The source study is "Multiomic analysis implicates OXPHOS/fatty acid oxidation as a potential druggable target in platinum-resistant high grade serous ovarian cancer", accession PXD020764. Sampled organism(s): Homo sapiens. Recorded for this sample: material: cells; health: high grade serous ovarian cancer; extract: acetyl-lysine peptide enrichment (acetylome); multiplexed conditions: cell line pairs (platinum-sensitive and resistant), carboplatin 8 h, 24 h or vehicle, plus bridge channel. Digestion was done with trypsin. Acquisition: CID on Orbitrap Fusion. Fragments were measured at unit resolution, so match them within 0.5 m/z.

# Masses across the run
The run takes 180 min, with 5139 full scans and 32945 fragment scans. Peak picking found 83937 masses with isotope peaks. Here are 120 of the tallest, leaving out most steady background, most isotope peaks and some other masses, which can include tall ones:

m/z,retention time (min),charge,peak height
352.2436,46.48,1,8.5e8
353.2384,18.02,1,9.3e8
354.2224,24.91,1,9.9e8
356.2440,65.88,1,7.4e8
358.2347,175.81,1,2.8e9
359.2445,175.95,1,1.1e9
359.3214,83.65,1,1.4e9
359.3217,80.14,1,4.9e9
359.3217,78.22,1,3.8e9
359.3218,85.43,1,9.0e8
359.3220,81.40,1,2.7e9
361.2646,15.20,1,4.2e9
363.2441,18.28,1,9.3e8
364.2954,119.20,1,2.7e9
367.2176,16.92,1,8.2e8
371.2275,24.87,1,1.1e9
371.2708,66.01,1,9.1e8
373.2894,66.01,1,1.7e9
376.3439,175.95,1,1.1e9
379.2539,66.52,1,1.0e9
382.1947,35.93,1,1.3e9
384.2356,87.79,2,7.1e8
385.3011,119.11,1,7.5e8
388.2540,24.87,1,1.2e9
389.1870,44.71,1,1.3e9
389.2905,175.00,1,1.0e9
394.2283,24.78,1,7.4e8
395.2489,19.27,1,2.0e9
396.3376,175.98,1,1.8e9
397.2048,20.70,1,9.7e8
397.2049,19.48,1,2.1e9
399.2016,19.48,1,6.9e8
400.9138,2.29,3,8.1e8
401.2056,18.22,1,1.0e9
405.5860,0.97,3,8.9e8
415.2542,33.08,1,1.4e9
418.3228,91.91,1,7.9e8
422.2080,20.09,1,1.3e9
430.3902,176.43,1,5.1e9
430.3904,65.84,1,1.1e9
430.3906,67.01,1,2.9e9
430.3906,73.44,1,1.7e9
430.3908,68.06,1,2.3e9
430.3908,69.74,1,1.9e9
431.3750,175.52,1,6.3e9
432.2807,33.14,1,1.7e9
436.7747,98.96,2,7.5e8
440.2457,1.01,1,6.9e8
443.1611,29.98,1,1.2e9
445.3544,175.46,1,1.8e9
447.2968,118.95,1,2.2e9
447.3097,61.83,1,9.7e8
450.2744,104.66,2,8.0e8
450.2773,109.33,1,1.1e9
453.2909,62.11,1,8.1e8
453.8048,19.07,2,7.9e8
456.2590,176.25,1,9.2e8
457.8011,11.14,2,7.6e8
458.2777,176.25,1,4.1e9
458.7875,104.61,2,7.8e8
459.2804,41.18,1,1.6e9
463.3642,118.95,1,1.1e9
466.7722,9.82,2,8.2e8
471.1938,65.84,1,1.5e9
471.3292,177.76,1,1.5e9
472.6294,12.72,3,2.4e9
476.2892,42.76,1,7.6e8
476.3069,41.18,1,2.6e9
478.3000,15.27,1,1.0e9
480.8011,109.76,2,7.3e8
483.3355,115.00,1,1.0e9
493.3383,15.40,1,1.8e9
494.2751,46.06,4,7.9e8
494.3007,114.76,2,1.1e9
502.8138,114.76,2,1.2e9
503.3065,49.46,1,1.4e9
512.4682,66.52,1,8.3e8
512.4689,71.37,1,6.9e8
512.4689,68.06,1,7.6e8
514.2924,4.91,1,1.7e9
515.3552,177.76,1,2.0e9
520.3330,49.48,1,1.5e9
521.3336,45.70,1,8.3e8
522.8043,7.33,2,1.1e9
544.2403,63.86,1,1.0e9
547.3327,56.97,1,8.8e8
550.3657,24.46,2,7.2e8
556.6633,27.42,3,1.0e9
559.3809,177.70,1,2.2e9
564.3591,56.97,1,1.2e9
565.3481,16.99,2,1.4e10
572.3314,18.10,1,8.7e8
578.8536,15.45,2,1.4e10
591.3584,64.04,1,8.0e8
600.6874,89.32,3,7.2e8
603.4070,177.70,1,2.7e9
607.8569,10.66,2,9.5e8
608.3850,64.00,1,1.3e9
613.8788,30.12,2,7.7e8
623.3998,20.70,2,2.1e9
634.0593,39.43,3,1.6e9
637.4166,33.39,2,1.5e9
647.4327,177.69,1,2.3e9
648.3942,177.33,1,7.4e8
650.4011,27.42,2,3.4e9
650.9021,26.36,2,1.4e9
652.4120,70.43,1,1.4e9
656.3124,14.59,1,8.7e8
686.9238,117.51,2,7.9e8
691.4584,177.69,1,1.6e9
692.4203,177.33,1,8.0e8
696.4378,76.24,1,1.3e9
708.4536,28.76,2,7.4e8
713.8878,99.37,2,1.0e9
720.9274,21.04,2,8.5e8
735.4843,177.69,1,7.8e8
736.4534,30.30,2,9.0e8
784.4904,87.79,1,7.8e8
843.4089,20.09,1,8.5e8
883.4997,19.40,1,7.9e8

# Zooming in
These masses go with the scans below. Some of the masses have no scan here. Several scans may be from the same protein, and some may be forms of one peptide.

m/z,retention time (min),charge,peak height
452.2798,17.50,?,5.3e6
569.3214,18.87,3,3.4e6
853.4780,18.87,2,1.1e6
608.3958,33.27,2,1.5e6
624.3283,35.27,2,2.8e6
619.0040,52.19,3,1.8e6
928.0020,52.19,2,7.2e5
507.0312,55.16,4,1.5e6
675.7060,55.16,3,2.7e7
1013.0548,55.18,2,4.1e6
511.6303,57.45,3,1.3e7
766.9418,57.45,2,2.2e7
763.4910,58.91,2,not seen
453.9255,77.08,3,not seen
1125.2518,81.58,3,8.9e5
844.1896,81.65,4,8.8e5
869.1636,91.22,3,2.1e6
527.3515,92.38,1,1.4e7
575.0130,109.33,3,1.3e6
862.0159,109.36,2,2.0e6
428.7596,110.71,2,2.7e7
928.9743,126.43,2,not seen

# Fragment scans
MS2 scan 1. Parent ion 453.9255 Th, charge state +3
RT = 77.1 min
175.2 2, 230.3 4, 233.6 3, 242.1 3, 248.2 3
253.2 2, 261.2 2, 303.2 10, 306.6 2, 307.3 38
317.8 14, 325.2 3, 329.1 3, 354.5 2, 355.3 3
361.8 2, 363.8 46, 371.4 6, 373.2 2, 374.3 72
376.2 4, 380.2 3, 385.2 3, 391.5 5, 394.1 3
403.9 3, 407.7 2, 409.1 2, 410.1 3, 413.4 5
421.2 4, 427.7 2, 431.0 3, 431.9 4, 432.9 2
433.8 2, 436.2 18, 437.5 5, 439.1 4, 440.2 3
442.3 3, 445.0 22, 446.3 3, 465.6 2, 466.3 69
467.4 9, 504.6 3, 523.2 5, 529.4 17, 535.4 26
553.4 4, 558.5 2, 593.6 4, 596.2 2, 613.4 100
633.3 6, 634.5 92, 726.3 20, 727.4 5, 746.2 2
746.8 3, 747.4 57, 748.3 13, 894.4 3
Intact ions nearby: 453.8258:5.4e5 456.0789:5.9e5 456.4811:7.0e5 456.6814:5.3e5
Best candidate: [TMT6plex]-AAYVLFYQR
Chance of being right: 99%
What each peak is: [(175.2, "y1"), (303.2, "y2"), (466.3, "y3"), (613.4, "y4"), (307.3, "y4++"), (726.3, "y5"), (363.8, "y5++"), (413.4, "y6++"), (535.4, "b3"), (634.5, "b4"), (317.8, "b4++"), (747.4, "b5"), (374.3, "b5++"), (894.4, "b6"), (529.4, "b7++"), (467.4, "y3 M+1"), (727.4, "y5 M+1"), (748.3, "b5 M+1")]

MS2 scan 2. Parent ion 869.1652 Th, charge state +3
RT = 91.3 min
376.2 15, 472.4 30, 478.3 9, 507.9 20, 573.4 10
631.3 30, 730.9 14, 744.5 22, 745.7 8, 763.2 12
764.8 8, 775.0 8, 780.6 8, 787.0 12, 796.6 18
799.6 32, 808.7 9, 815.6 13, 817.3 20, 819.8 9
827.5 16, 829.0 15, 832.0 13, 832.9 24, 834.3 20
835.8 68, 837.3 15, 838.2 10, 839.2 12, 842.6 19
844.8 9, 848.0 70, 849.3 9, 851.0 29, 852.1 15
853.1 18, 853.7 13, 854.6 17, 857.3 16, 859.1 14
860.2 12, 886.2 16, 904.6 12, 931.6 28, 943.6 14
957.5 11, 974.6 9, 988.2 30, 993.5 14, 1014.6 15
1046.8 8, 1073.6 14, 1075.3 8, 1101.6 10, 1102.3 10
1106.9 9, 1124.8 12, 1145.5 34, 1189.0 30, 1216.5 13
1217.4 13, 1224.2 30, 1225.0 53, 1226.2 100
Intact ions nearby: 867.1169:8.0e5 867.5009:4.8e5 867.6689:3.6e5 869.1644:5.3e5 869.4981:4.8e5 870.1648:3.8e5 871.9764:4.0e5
Best candidate: [TMT6plex]-SSGK[Acetyl]LQAAMASVIVRPSSSTK[TMT6plex]
Chance of being right: 99%
What each peak is: [(376.2, "y1"), (730.9, "y12++"), (796.6, "y13++"), (832.0, "y14++"), (931.6, "y16++"), (988.2, "y17++"), (1101.6, "y19++"), (631.3, "b4"), (744.5, "b5"), (943.6, "b7"), (472.4, "b7++"), (1014.6, "b8"), (507.9, "b8++"), (573.4, "b9++"), (1216.5, "b10"), (886.2, "b15++"), (1073.6, "y8-NH3 or y18++"), (1145.5, "b9 or y20++")]

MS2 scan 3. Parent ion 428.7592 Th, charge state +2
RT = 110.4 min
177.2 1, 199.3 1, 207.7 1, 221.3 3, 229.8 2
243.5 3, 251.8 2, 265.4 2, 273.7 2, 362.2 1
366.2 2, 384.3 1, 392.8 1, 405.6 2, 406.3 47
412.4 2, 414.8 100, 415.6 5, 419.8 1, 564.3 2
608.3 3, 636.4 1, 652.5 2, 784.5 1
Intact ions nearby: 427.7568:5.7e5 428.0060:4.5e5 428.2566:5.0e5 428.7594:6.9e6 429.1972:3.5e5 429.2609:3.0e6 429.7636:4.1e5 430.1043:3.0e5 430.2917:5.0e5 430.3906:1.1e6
Best candidate: unknown

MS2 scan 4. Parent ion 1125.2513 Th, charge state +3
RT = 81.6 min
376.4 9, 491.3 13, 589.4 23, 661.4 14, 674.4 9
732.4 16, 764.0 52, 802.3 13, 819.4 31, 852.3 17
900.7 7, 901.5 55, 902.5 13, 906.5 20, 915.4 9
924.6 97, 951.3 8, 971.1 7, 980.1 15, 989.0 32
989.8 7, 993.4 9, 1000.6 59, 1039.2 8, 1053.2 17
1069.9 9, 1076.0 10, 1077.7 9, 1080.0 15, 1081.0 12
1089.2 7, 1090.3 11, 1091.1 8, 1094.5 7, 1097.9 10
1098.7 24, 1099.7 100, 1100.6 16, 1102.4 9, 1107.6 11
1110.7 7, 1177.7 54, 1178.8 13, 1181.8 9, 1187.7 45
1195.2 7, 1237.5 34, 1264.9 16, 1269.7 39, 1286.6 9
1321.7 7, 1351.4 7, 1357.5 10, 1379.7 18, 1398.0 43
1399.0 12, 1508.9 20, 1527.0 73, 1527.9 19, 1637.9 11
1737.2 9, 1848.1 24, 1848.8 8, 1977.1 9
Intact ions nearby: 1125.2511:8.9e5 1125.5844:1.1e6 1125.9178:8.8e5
Best candidate: [TMT6plex]-SGGGSVGAVVVK[Acetyl]QEPLEEDSPSSSSAGLDK[TMT6plex]
Chance of being right: 99%
What each peak is: [(376.4, "y1"), (491.3, "y2"), (661.4, "y4"), (732.4, "y5"), (819.4, "y6"), (906.5, "y7"), (993.4, "y8"), (1177.7, "y10"), (589.4, "y10++"), (1264.9, "y11"), (1379.7, "y12"), (1637.9, "y14"), (924.6, "y16++"), (1977.1, "y17"), (989.0, "y17++"), (1053.2, "y18++"), (1187.7, "y20++"), (1237.5, "y21++"), (1286.6, "y22++"), (674.4, "b6"), (901.5, "b9"), (1000.6, "b10"), (1099.7, "b11"), (1269.7, "b12"), (1398.0, "b13"), (1527.0, "b14"), (764.0, "b14++"), (1737.2, "b16"), (1321.7, "b25++"), (1357.5, "b26++"), (980.1, "y17-H2O++"), (1090.3, "b20-H2O++"), (1508.9, "y13 or b14-H2O"), (1848.1, "y16 or b17-H2O"), (902.5, "b9 M+1"), (1100.6, "b11 M+1"), (1178.8, "y10 M+1"), (1399.0, "b13 M+1"), (1527.9, "b14 M+1")]

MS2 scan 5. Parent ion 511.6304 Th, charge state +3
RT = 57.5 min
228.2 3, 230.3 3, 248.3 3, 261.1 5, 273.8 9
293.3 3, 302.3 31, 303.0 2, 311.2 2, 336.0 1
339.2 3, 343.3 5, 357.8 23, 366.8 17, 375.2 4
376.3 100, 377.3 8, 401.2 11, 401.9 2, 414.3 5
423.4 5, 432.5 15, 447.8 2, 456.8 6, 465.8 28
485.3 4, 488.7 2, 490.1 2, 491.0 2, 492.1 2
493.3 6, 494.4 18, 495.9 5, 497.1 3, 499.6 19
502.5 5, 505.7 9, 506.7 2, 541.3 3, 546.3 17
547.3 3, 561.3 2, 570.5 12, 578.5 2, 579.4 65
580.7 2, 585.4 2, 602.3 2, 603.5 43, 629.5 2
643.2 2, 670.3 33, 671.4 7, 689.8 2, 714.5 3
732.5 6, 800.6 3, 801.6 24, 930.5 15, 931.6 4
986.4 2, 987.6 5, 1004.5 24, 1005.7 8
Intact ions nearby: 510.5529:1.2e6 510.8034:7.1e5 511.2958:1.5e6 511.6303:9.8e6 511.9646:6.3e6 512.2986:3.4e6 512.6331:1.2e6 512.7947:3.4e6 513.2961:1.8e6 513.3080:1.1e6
Best candidate: [TMT6plex]-LPTEMEGK[Acetyl]K[TMT6plex]
Chance of being right: 99%
What each peak is: [(376.3, "y1"), (546.3, "y2"), (273.8, "y2++"), (603.5, "y3"), (302.3, "y3++"), (732.5, "y4"), (366.8, "y4++"), (432.5, "y5++"), (343.3, "b1"), (541.3, "b3"), (670.3, "b4"), (401.2, "b5++"), (930.5, "b6"), (465.8, "b6++"), (987.6, "b7"), (494.4, "b7++"), (579.4, "b8++"), (585.4, "y3-H2O"), (357.8, "y4-H2O++"), (456.8, "b6-H2O++"), (485.3, "b7-H2O++"), (570.5, "b8-H2O++"), (505.7, "precursor-H2O+++"), (377.3, "y1 M+1"), (671.4, "b4 M+1"), (931.6, "b6 M+1")]

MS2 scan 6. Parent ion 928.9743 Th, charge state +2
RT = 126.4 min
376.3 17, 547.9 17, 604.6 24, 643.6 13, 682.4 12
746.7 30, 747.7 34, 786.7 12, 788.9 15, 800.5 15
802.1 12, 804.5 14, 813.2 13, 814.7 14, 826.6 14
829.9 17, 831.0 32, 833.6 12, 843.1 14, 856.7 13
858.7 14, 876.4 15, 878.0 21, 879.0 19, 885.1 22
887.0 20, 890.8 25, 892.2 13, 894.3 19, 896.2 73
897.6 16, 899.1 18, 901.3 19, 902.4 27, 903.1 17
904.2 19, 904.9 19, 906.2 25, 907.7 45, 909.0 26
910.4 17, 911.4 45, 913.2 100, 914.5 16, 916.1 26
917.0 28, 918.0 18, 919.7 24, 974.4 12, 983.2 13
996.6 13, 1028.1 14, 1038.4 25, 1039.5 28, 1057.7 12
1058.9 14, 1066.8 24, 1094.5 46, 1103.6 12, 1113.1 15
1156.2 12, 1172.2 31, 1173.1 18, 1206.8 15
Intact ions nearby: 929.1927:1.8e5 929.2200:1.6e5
Best candidate: no reliable match

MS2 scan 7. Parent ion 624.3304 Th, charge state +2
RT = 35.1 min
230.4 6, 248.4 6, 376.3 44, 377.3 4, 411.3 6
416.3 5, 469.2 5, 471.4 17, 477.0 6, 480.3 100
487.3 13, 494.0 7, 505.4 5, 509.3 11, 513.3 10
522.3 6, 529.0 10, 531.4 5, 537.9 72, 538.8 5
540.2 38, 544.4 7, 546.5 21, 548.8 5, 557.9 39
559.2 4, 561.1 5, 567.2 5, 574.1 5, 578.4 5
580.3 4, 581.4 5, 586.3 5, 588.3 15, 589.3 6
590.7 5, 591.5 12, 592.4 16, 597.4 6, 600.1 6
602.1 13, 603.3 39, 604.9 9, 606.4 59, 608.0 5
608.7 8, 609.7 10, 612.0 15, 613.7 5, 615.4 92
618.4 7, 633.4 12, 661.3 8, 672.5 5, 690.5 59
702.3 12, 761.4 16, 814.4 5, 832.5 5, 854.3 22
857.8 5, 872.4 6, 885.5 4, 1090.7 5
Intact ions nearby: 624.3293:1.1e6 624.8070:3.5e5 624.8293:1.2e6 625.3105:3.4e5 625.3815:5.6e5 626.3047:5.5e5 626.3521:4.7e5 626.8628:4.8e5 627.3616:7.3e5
Best candidate: [Acetyl]-MDPTAGSK[Acetyl]K[TMT6plex]
Chance of being right: 99%
What each peak is: [(376.3, "y1"), (546.5, "y2"), (633.4, "y3"), (690.5, "y4"), (761.4, "y5"), (480.3, "y7++"), (537.9, "y8++"), (487.3, "b4"), (702.3, "b7"), (872.4, "b8"), (672.5, "y4-H2O"), (471.4, "y7-H2O++"), (529.0, "y8-H2O++"), (469.2, "b4-H2O"), (540.2, "b5-H2O"), (854.3, "b8-H2O"), (615.4, "precursor-H2O++"), (377.3, "y1 M+1")]

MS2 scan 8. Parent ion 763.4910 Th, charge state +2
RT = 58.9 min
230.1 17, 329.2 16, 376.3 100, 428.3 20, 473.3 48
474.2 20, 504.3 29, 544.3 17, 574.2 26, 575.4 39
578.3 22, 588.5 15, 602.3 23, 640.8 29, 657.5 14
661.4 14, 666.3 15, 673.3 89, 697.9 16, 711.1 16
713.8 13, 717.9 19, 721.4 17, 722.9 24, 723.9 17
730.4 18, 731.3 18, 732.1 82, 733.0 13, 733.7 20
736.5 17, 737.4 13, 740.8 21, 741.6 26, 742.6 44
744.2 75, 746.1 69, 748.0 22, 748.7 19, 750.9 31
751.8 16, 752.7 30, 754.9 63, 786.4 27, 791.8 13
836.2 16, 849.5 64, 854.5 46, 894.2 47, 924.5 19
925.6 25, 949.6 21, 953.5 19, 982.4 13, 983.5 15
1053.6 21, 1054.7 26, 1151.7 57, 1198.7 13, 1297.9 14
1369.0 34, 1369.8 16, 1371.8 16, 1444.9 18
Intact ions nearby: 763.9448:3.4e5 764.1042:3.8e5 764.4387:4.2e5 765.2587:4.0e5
Best candidate: [TMT6plex]-VVSSPK[Acetyl]LAPK[TMT6plex]
Chance of being right: 99%
What each peak is: [(376.3, "y1"), (473.3, "y2"), (544.3, "y3"), (657.5, "y4"), (924.5, "y6"), (329.2, "b1"), (428.3, "b2"), (602.3, "b4"), (982.4, "b7"), (1053.6, "b8"), (574.2, "a4"), (754.9, "precursor-H2O++"), (474.2, "y2 M+1")]

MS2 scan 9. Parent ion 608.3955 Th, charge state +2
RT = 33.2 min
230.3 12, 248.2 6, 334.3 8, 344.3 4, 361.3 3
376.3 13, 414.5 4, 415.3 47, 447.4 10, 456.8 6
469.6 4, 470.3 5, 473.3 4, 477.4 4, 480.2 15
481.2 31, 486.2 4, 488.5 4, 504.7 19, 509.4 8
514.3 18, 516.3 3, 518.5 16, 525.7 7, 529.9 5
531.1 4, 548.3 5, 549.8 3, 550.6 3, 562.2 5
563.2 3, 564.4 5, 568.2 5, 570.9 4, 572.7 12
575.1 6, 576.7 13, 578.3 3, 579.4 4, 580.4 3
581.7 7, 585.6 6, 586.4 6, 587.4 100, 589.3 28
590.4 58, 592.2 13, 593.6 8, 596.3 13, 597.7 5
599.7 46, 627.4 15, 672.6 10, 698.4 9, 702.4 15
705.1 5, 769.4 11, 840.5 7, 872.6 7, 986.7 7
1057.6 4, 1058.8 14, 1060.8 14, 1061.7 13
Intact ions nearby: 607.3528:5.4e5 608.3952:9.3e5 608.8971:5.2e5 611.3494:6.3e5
Best candidate: [TMT6plex]-NK[Acetyl]LAAAK[TMT6plex]
Chance of being right: 85%
Not ruled out: [TMT6plex]-NK[Acetyl]IAAAK[TMT6plex], probability 10%
The sequence fits with Ile and with Leu.
What each peak is for the first candidate: [(376.3, "y1"), (447.4, "y2"), (518.5, "y3"), (589.3, "y4"), (702.4, "y5"), (872.6, "y6"), (344.3, "b1"), (514.3, "b2"), (627.4, "b3"), (698.4, "b4"), (769.4, "b5"), (840.5, "b6"), (486.2, "a2"), (599.7, "precursor-H2O++")]

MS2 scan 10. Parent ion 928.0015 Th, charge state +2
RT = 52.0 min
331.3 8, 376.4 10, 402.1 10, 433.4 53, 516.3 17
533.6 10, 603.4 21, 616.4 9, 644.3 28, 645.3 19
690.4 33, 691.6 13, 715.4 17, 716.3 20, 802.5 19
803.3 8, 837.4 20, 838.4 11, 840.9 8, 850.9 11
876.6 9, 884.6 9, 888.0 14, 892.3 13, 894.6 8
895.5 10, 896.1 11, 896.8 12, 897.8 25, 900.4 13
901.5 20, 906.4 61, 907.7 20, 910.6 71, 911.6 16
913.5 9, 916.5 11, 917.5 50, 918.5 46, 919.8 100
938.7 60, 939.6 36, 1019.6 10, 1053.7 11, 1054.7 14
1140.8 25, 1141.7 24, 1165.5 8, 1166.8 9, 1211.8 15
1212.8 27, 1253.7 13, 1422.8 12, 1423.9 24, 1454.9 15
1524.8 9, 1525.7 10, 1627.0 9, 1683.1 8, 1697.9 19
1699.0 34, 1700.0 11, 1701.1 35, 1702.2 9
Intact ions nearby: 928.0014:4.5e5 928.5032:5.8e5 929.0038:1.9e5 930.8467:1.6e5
Best candidate: [TMT6plex]-TANQASDTFSGIGK[TMT6plex]
Chance of being right: 99%
What each peak is: [(376.4, "y1"), (433.4, "y2"), (603.4, "y4"), (690.4, "y5"), (837.4, "y6"), (938.7, "y7"), (1053.7, "y8"), (1140.8, "y9"), (1211.8, "y10"), (1524.8, "y13"), (331.3, "b1"), (402.1, "b2"), (516.3, "b3"), (644.3, "b4"), (715.4, "b5"), (802.5, "b6"), (917.5, "b7"), (1165.5, "b9"), (1422.8, "b12"), (900.4, "b7-NH3"), (616.4, "a4"), (691.6, "y5 M+1"), (803.3, "b6 M+1"), (838.4, "y6 M+1"), (939.6, "y7 M+1")]

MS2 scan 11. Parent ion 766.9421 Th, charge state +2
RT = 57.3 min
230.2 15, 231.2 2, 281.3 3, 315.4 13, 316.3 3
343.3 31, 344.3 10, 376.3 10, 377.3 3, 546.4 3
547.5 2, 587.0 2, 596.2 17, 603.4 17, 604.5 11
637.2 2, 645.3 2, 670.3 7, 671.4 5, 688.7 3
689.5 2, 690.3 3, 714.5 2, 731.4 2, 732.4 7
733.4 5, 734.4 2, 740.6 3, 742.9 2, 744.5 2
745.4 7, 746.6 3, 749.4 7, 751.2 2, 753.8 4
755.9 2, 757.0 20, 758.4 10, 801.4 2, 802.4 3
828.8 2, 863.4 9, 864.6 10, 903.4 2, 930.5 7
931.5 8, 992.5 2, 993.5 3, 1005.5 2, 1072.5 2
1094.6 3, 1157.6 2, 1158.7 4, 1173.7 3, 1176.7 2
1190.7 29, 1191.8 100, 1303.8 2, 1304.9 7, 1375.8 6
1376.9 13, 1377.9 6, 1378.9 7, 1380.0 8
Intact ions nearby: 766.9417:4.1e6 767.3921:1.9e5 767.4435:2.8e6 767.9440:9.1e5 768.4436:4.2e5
Same neutral mass as scan 5, at another charge and at about the same time. Shared peaks include that scan's b1, b4, b6, y1, y2, y3 and y4.
Best candidate: [TMT6plex]-LPTEMEGK[Acetyl]K[TMT6plex]
Chance of being right: 99%
What each peak is: [(376.3, "y1"), (546.4, "y2"), (603.4, "y3"), (732.4, "y4"), (863.4, "y5"), (992.5, "y6"), (1190.7, "y8"), (596.2, "y8++"), (343.3, "b1"), (670.3, "b4"), (801.4, "b5"), (930.5, "b6"), (1157.6, "b8"), (714.5, "y4-H2O"), (1173.7, "y8-NH3"), (315.4, "a1"), (377.3, "y1 M+1")]

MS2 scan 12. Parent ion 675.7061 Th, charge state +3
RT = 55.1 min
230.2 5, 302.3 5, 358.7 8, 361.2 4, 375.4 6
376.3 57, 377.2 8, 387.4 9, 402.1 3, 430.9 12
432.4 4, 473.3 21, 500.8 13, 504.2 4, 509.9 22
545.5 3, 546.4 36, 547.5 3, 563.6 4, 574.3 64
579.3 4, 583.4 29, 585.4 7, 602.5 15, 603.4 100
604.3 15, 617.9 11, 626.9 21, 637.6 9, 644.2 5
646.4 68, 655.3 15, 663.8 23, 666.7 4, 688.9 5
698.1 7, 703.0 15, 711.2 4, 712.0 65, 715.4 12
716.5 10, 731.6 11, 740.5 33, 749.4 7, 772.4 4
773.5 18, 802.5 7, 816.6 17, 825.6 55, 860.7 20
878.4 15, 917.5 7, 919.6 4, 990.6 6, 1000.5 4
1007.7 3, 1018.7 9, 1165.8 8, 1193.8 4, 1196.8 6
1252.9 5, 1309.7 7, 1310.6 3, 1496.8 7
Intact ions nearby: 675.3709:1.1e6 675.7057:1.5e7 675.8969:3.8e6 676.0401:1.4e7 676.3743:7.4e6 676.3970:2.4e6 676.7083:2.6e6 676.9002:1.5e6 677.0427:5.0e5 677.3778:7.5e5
Compared with scan 10, the neutral mass is about 170.11 Da heavier. Recurring here: scan 10's b4, b5, b6, b7 and y1. Moved by the same mass: scan 10's y2 to 603.4 (y3 here), y4 to 773.5 (y5 here), y5 to 860.7 (y6 here), y6 to 1007.7 (y7 here).
Best candidate: [TMT6plex]-TANQASDTFSGIGK[Acetyl]K[TMT6plex]
Chance of being right: 99%
What each peak is: [(376.3, "y1"), (546.4, "y2"), (603.4, "y3"), (302.3, "y3++"), (716.5, "y4"), (773.5, "y5"), (387.4, "y5++"), (860.7, "y6"), (430.9, "y6++"), (1007.7, "y7"), (644.2, "b4"), (715.4, "b5"), (802.5, "b6"), (917.5, "b7"), (509.9, "b8++"), (583.4, "b9++"), (626.9, "b10++"), (1309.7, "b11"), (655.3, "b11++"), (712.0, "b12++"), (740.5, "b13++"), (825.6, "b14++"), (585.4, "y3-H2O"), (1000.5, "b8-H2O"), (500.8, "b8-H2O++"), (574.3, "b9-H2O++"), (617.9, "b10-H2O++"), (646.4, "b11-H2O++"), (703.0, "b12-H2O++"), (731.6, "b13-H2O++"), (816.6, "b14-H2O++"), (377.2, "y1 M+1"), (547.5, "y2 M+1"), (604.3, "y3 M+1")]

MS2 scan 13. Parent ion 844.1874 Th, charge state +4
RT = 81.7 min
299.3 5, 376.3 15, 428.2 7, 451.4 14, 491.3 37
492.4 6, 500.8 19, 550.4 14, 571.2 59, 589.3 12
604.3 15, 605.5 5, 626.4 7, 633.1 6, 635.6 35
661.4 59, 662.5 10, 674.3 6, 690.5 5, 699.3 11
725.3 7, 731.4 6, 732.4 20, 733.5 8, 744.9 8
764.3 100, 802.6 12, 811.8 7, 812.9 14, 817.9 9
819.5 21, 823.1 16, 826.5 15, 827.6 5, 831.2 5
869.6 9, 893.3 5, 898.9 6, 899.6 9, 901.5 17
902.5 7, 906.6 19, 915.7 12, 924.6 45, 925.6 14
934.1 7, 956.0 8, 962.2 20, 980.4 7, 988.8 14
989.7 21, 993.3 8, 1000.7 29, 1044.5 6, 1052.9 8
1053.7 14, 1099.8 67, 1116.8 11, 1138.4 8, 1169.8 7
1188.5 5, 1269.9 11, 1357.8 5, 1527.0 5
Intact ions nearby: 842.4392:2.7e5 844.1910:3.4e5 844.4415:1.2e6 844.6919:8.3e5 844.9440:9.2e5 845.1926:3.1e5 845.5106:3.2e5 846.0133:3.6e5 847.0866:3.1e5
Same neutral mass as scan 4, in a different charge state and at about the same time. Shared peaks include that scan's y4, y5, y6, y7, y8, y10++, y16++ and y18++.
Best candidate: [TMT6plex]-SGGGSVGAVVVK[Acetyl]QEPLEEDSPSSSSAGLDK[TMT6plex]
Chance of being right: 99%
What each peak is: [(376.3, "y1"), (491.3, "y2"), (604.3, "y3"), (661.4, "y4"), (732.4, "y5"), (819.5, "y6"), (906.6, "y7"), (993.3, "y8"), (589.3, "y10++"), (633.1, "y11++"), (924.6, "y16++"), (1052.9, "y18++"), (1138.4, "y19++"), (674.3, "b6"), (731.4, "b7"), (901.5, "b9"), (451.4, "b9++"), (1000.7, "b10"), (500.8, "b10++"), (550.4, "b11++"), (635.6, "b12++"), (699.3, "b13++"), (1527.0, "b14"), (764.3, "b14++"), (812.9, "b15++"), (988.8, "y17++ or b18-H2O++"), (1269.9, "b12 or b24-NH3++"), (492.4, "y2 M+1"), (605.5, "y3 M+1"), (662.5, "y4 M+1"), (733.5, "y5 M+1"), (902.5, "b9 M+1")]

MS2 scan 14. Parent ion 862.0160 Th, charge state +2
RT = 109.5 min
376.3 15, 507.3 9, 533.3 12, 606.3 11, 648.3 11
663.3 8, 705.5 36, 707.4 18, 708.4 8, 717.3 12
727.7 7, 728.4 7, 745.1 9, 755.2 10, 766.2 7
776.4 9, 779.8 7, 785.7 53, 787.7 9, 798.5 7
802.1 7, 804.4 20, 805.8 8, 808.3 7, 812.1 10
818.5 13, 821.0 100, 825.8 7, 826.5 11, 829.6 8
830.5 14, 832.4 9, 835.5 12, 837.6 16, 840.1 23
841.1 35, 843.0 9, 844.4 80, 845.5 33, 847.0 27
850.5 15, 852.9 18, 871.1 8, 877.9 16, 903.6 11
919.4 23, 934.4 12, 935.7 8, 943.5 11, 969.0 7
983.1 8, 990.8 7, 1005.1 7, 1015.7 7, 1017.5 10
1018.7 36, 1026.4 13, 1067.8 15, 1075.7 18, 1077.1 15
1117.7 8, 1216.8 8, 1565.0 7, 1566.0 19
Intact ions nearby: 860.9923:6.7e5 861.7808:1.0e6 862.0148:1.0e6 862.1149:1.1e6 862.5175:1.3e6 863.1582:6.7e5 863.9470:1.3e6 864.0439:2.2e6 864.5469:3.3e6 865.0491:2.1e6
Best candidate: [TMT6plex]-TFK[Acetyl]GVVDVVMK[TMT6plex]
Chance of being right: 99%
What each peak is: [(376.3, "y1"), (507.3, "y2"), (606.3, "y3"), (1018.7, "y7"), (1075.7, "y8"), (648.3, "b3"), (804.4, "b5"), (903.6, "b6"), (1117.7, "b8"), (1216.8, "b9"), (990.8, "a7"), (705.5, "y4 or b4"), (852.9, "precursor-H2O++")]

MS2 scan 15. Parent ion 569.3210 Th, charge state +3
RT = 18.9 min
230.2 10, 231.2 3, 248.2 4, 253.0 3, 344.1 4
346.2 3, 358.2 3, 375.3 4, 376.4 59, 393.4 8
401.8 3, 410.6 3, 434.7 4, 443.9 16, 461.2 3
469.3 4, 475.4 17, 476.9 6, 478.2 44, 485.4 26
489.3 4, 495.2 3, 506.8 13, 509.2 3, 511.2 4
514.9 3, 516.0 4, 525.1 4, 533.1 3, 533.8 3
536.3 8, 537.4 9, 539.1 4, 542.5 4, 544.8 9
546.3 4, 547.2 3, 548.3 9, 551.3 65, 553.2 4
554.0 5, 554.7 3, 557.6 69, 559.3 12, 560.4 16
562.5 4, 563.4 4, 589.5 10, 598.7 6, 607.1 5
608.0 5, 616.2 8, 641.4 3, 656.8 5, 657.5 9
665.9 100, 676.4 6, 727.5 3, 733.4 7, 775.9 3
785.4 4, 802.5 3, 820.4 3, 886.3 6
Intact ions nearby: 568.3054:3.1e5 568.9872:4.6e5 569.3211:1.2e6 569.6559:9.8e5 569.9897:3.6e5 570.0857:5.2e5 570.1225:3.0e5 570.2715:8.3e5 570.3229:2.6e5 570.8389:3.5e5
Best candidate: [TMT6plex]-ANAEK[Acetyl]TSGSNVK[TMT6plex]
Chance of being right: 99%
What each peak is: [(376.4, "y1"), (475.4, "y2"), (589.5, "y3"), (676.4, "y4"), (733.4, "y5"), (820.4, "y6"), (785.4, "b5"), (393.4, "b5++"), (443.9, "b6++"), (559.3, "b9++"), (616.2, "b10++"), (665.9, "b11++"), (537.4, "y8-H2O++"), (478.2, "b7-H2O++"), (506.8, "b8-H2O++")]

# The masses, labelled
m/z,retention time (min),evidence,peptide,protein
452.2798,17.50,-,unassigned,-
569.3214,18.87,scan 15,[TMT6plex]-ANAEK[Acetyl]TSGSNVK[TMT6plex],ATP5F1E
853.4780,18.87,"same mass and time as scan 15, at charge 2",[TMT6plex]-ANAEK[Acetyl]TSGSNVK[TMT6plex],ATP5F1E
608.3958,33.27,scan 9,[TMT6plex]-NK[Acetyl]LAAAK[TMT6plex],FOSL2 (or a close relative)
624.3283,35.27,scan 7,[Acetyl]-MDPTAGSK[Acetyl]K[TMT6plex],MASTL
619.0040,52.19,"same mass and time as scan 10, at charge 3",[TMT6plex]-TANQASDTFSGIGK[TMT6plex],ADIRF
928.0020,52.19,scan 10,[TMT6plex]-TANQASDTFSGIGK[TMT6plex],ADIRF
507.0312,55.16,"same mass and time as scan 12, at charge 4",[TMT6plex]-TANQASDTFSGIGK[Acetyl]K[TMT6plex],ADIRF
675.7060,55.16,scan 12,[TMT6plex]-TANQASDTFSGIGK[Acetyl]K[TMT6plex],ADIRF
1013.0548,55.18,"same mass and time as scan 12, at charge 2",[TMT6plex]-TANQASDTFSGIGK[Acetyl]K[TMT6plex],ADIRF
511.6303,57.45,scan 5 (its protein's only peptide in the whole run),[TMT6plex]-LPTEMEGK[Acetyl]K[TMT6plex],THG1L (rests on one peptide)
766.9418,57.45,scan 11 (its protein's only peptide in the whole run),[TMT6plex]-LPTEMEGK[Acetyl]K[TMT6plex],THG1L (rests on one peptide)
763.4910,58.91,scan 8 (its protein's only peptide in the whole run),[TMT6plex]-VVSSPK[Acetyl]LAPK[TMT6plex],ZC3H11A (or a close relative) (rests on one peptide)
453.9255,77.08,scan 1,[TMT6plex]-AAYVLFYQR,USP11 (or a close relative)
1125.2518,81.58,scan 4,[TMT6plex]-SGGGSVGAVVVK[Acetyl]QEPLEEDSPSSSSAGLDK[TMT6plex],FOSL2
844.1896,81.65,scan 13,[TMT6plex]-SGGGSVGAVVVK[Acetyl]QEPLEEDSPSSSSAGLDK[TMT6plex],FOSL2
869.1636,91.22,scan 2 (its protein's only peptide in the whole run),[TMT6plex]-SSGK[Acetyl]LQAAMASVIVRPSSSTK[TMT6plex],JMJD1C (rests on one peptide)
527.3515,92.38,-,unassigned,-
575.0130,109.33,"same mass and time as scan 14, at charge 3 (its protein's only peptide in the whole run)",[TMT6plex]-TFK[Acetyl]GVVDVVMK[TMT6plex],GFM2 (rests on one peptide)
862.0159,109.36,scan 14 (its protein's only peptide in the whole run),[TMT6plex]-TFK[Acetyl]GVVDVVMK[TMT6plex],GFM2 (rests on one peptide)
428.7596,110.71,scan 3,unassigned,-
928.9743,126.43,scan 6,unassigned,-

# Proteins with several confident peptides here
- Scans 4, 9 and 13: 2 peptides of Fos-related antigen 2 (FOSL2, P15408). These scans cover residues 134-140 and 211-240 of its 326 residues. 1 of the peptides could also come from a close relative.
- Scans 10 and 12: 2 peptides of Adipogenesis regulatory factor (ADIRF, Q15847). These scans cover residues 57-71 of its 76 residues.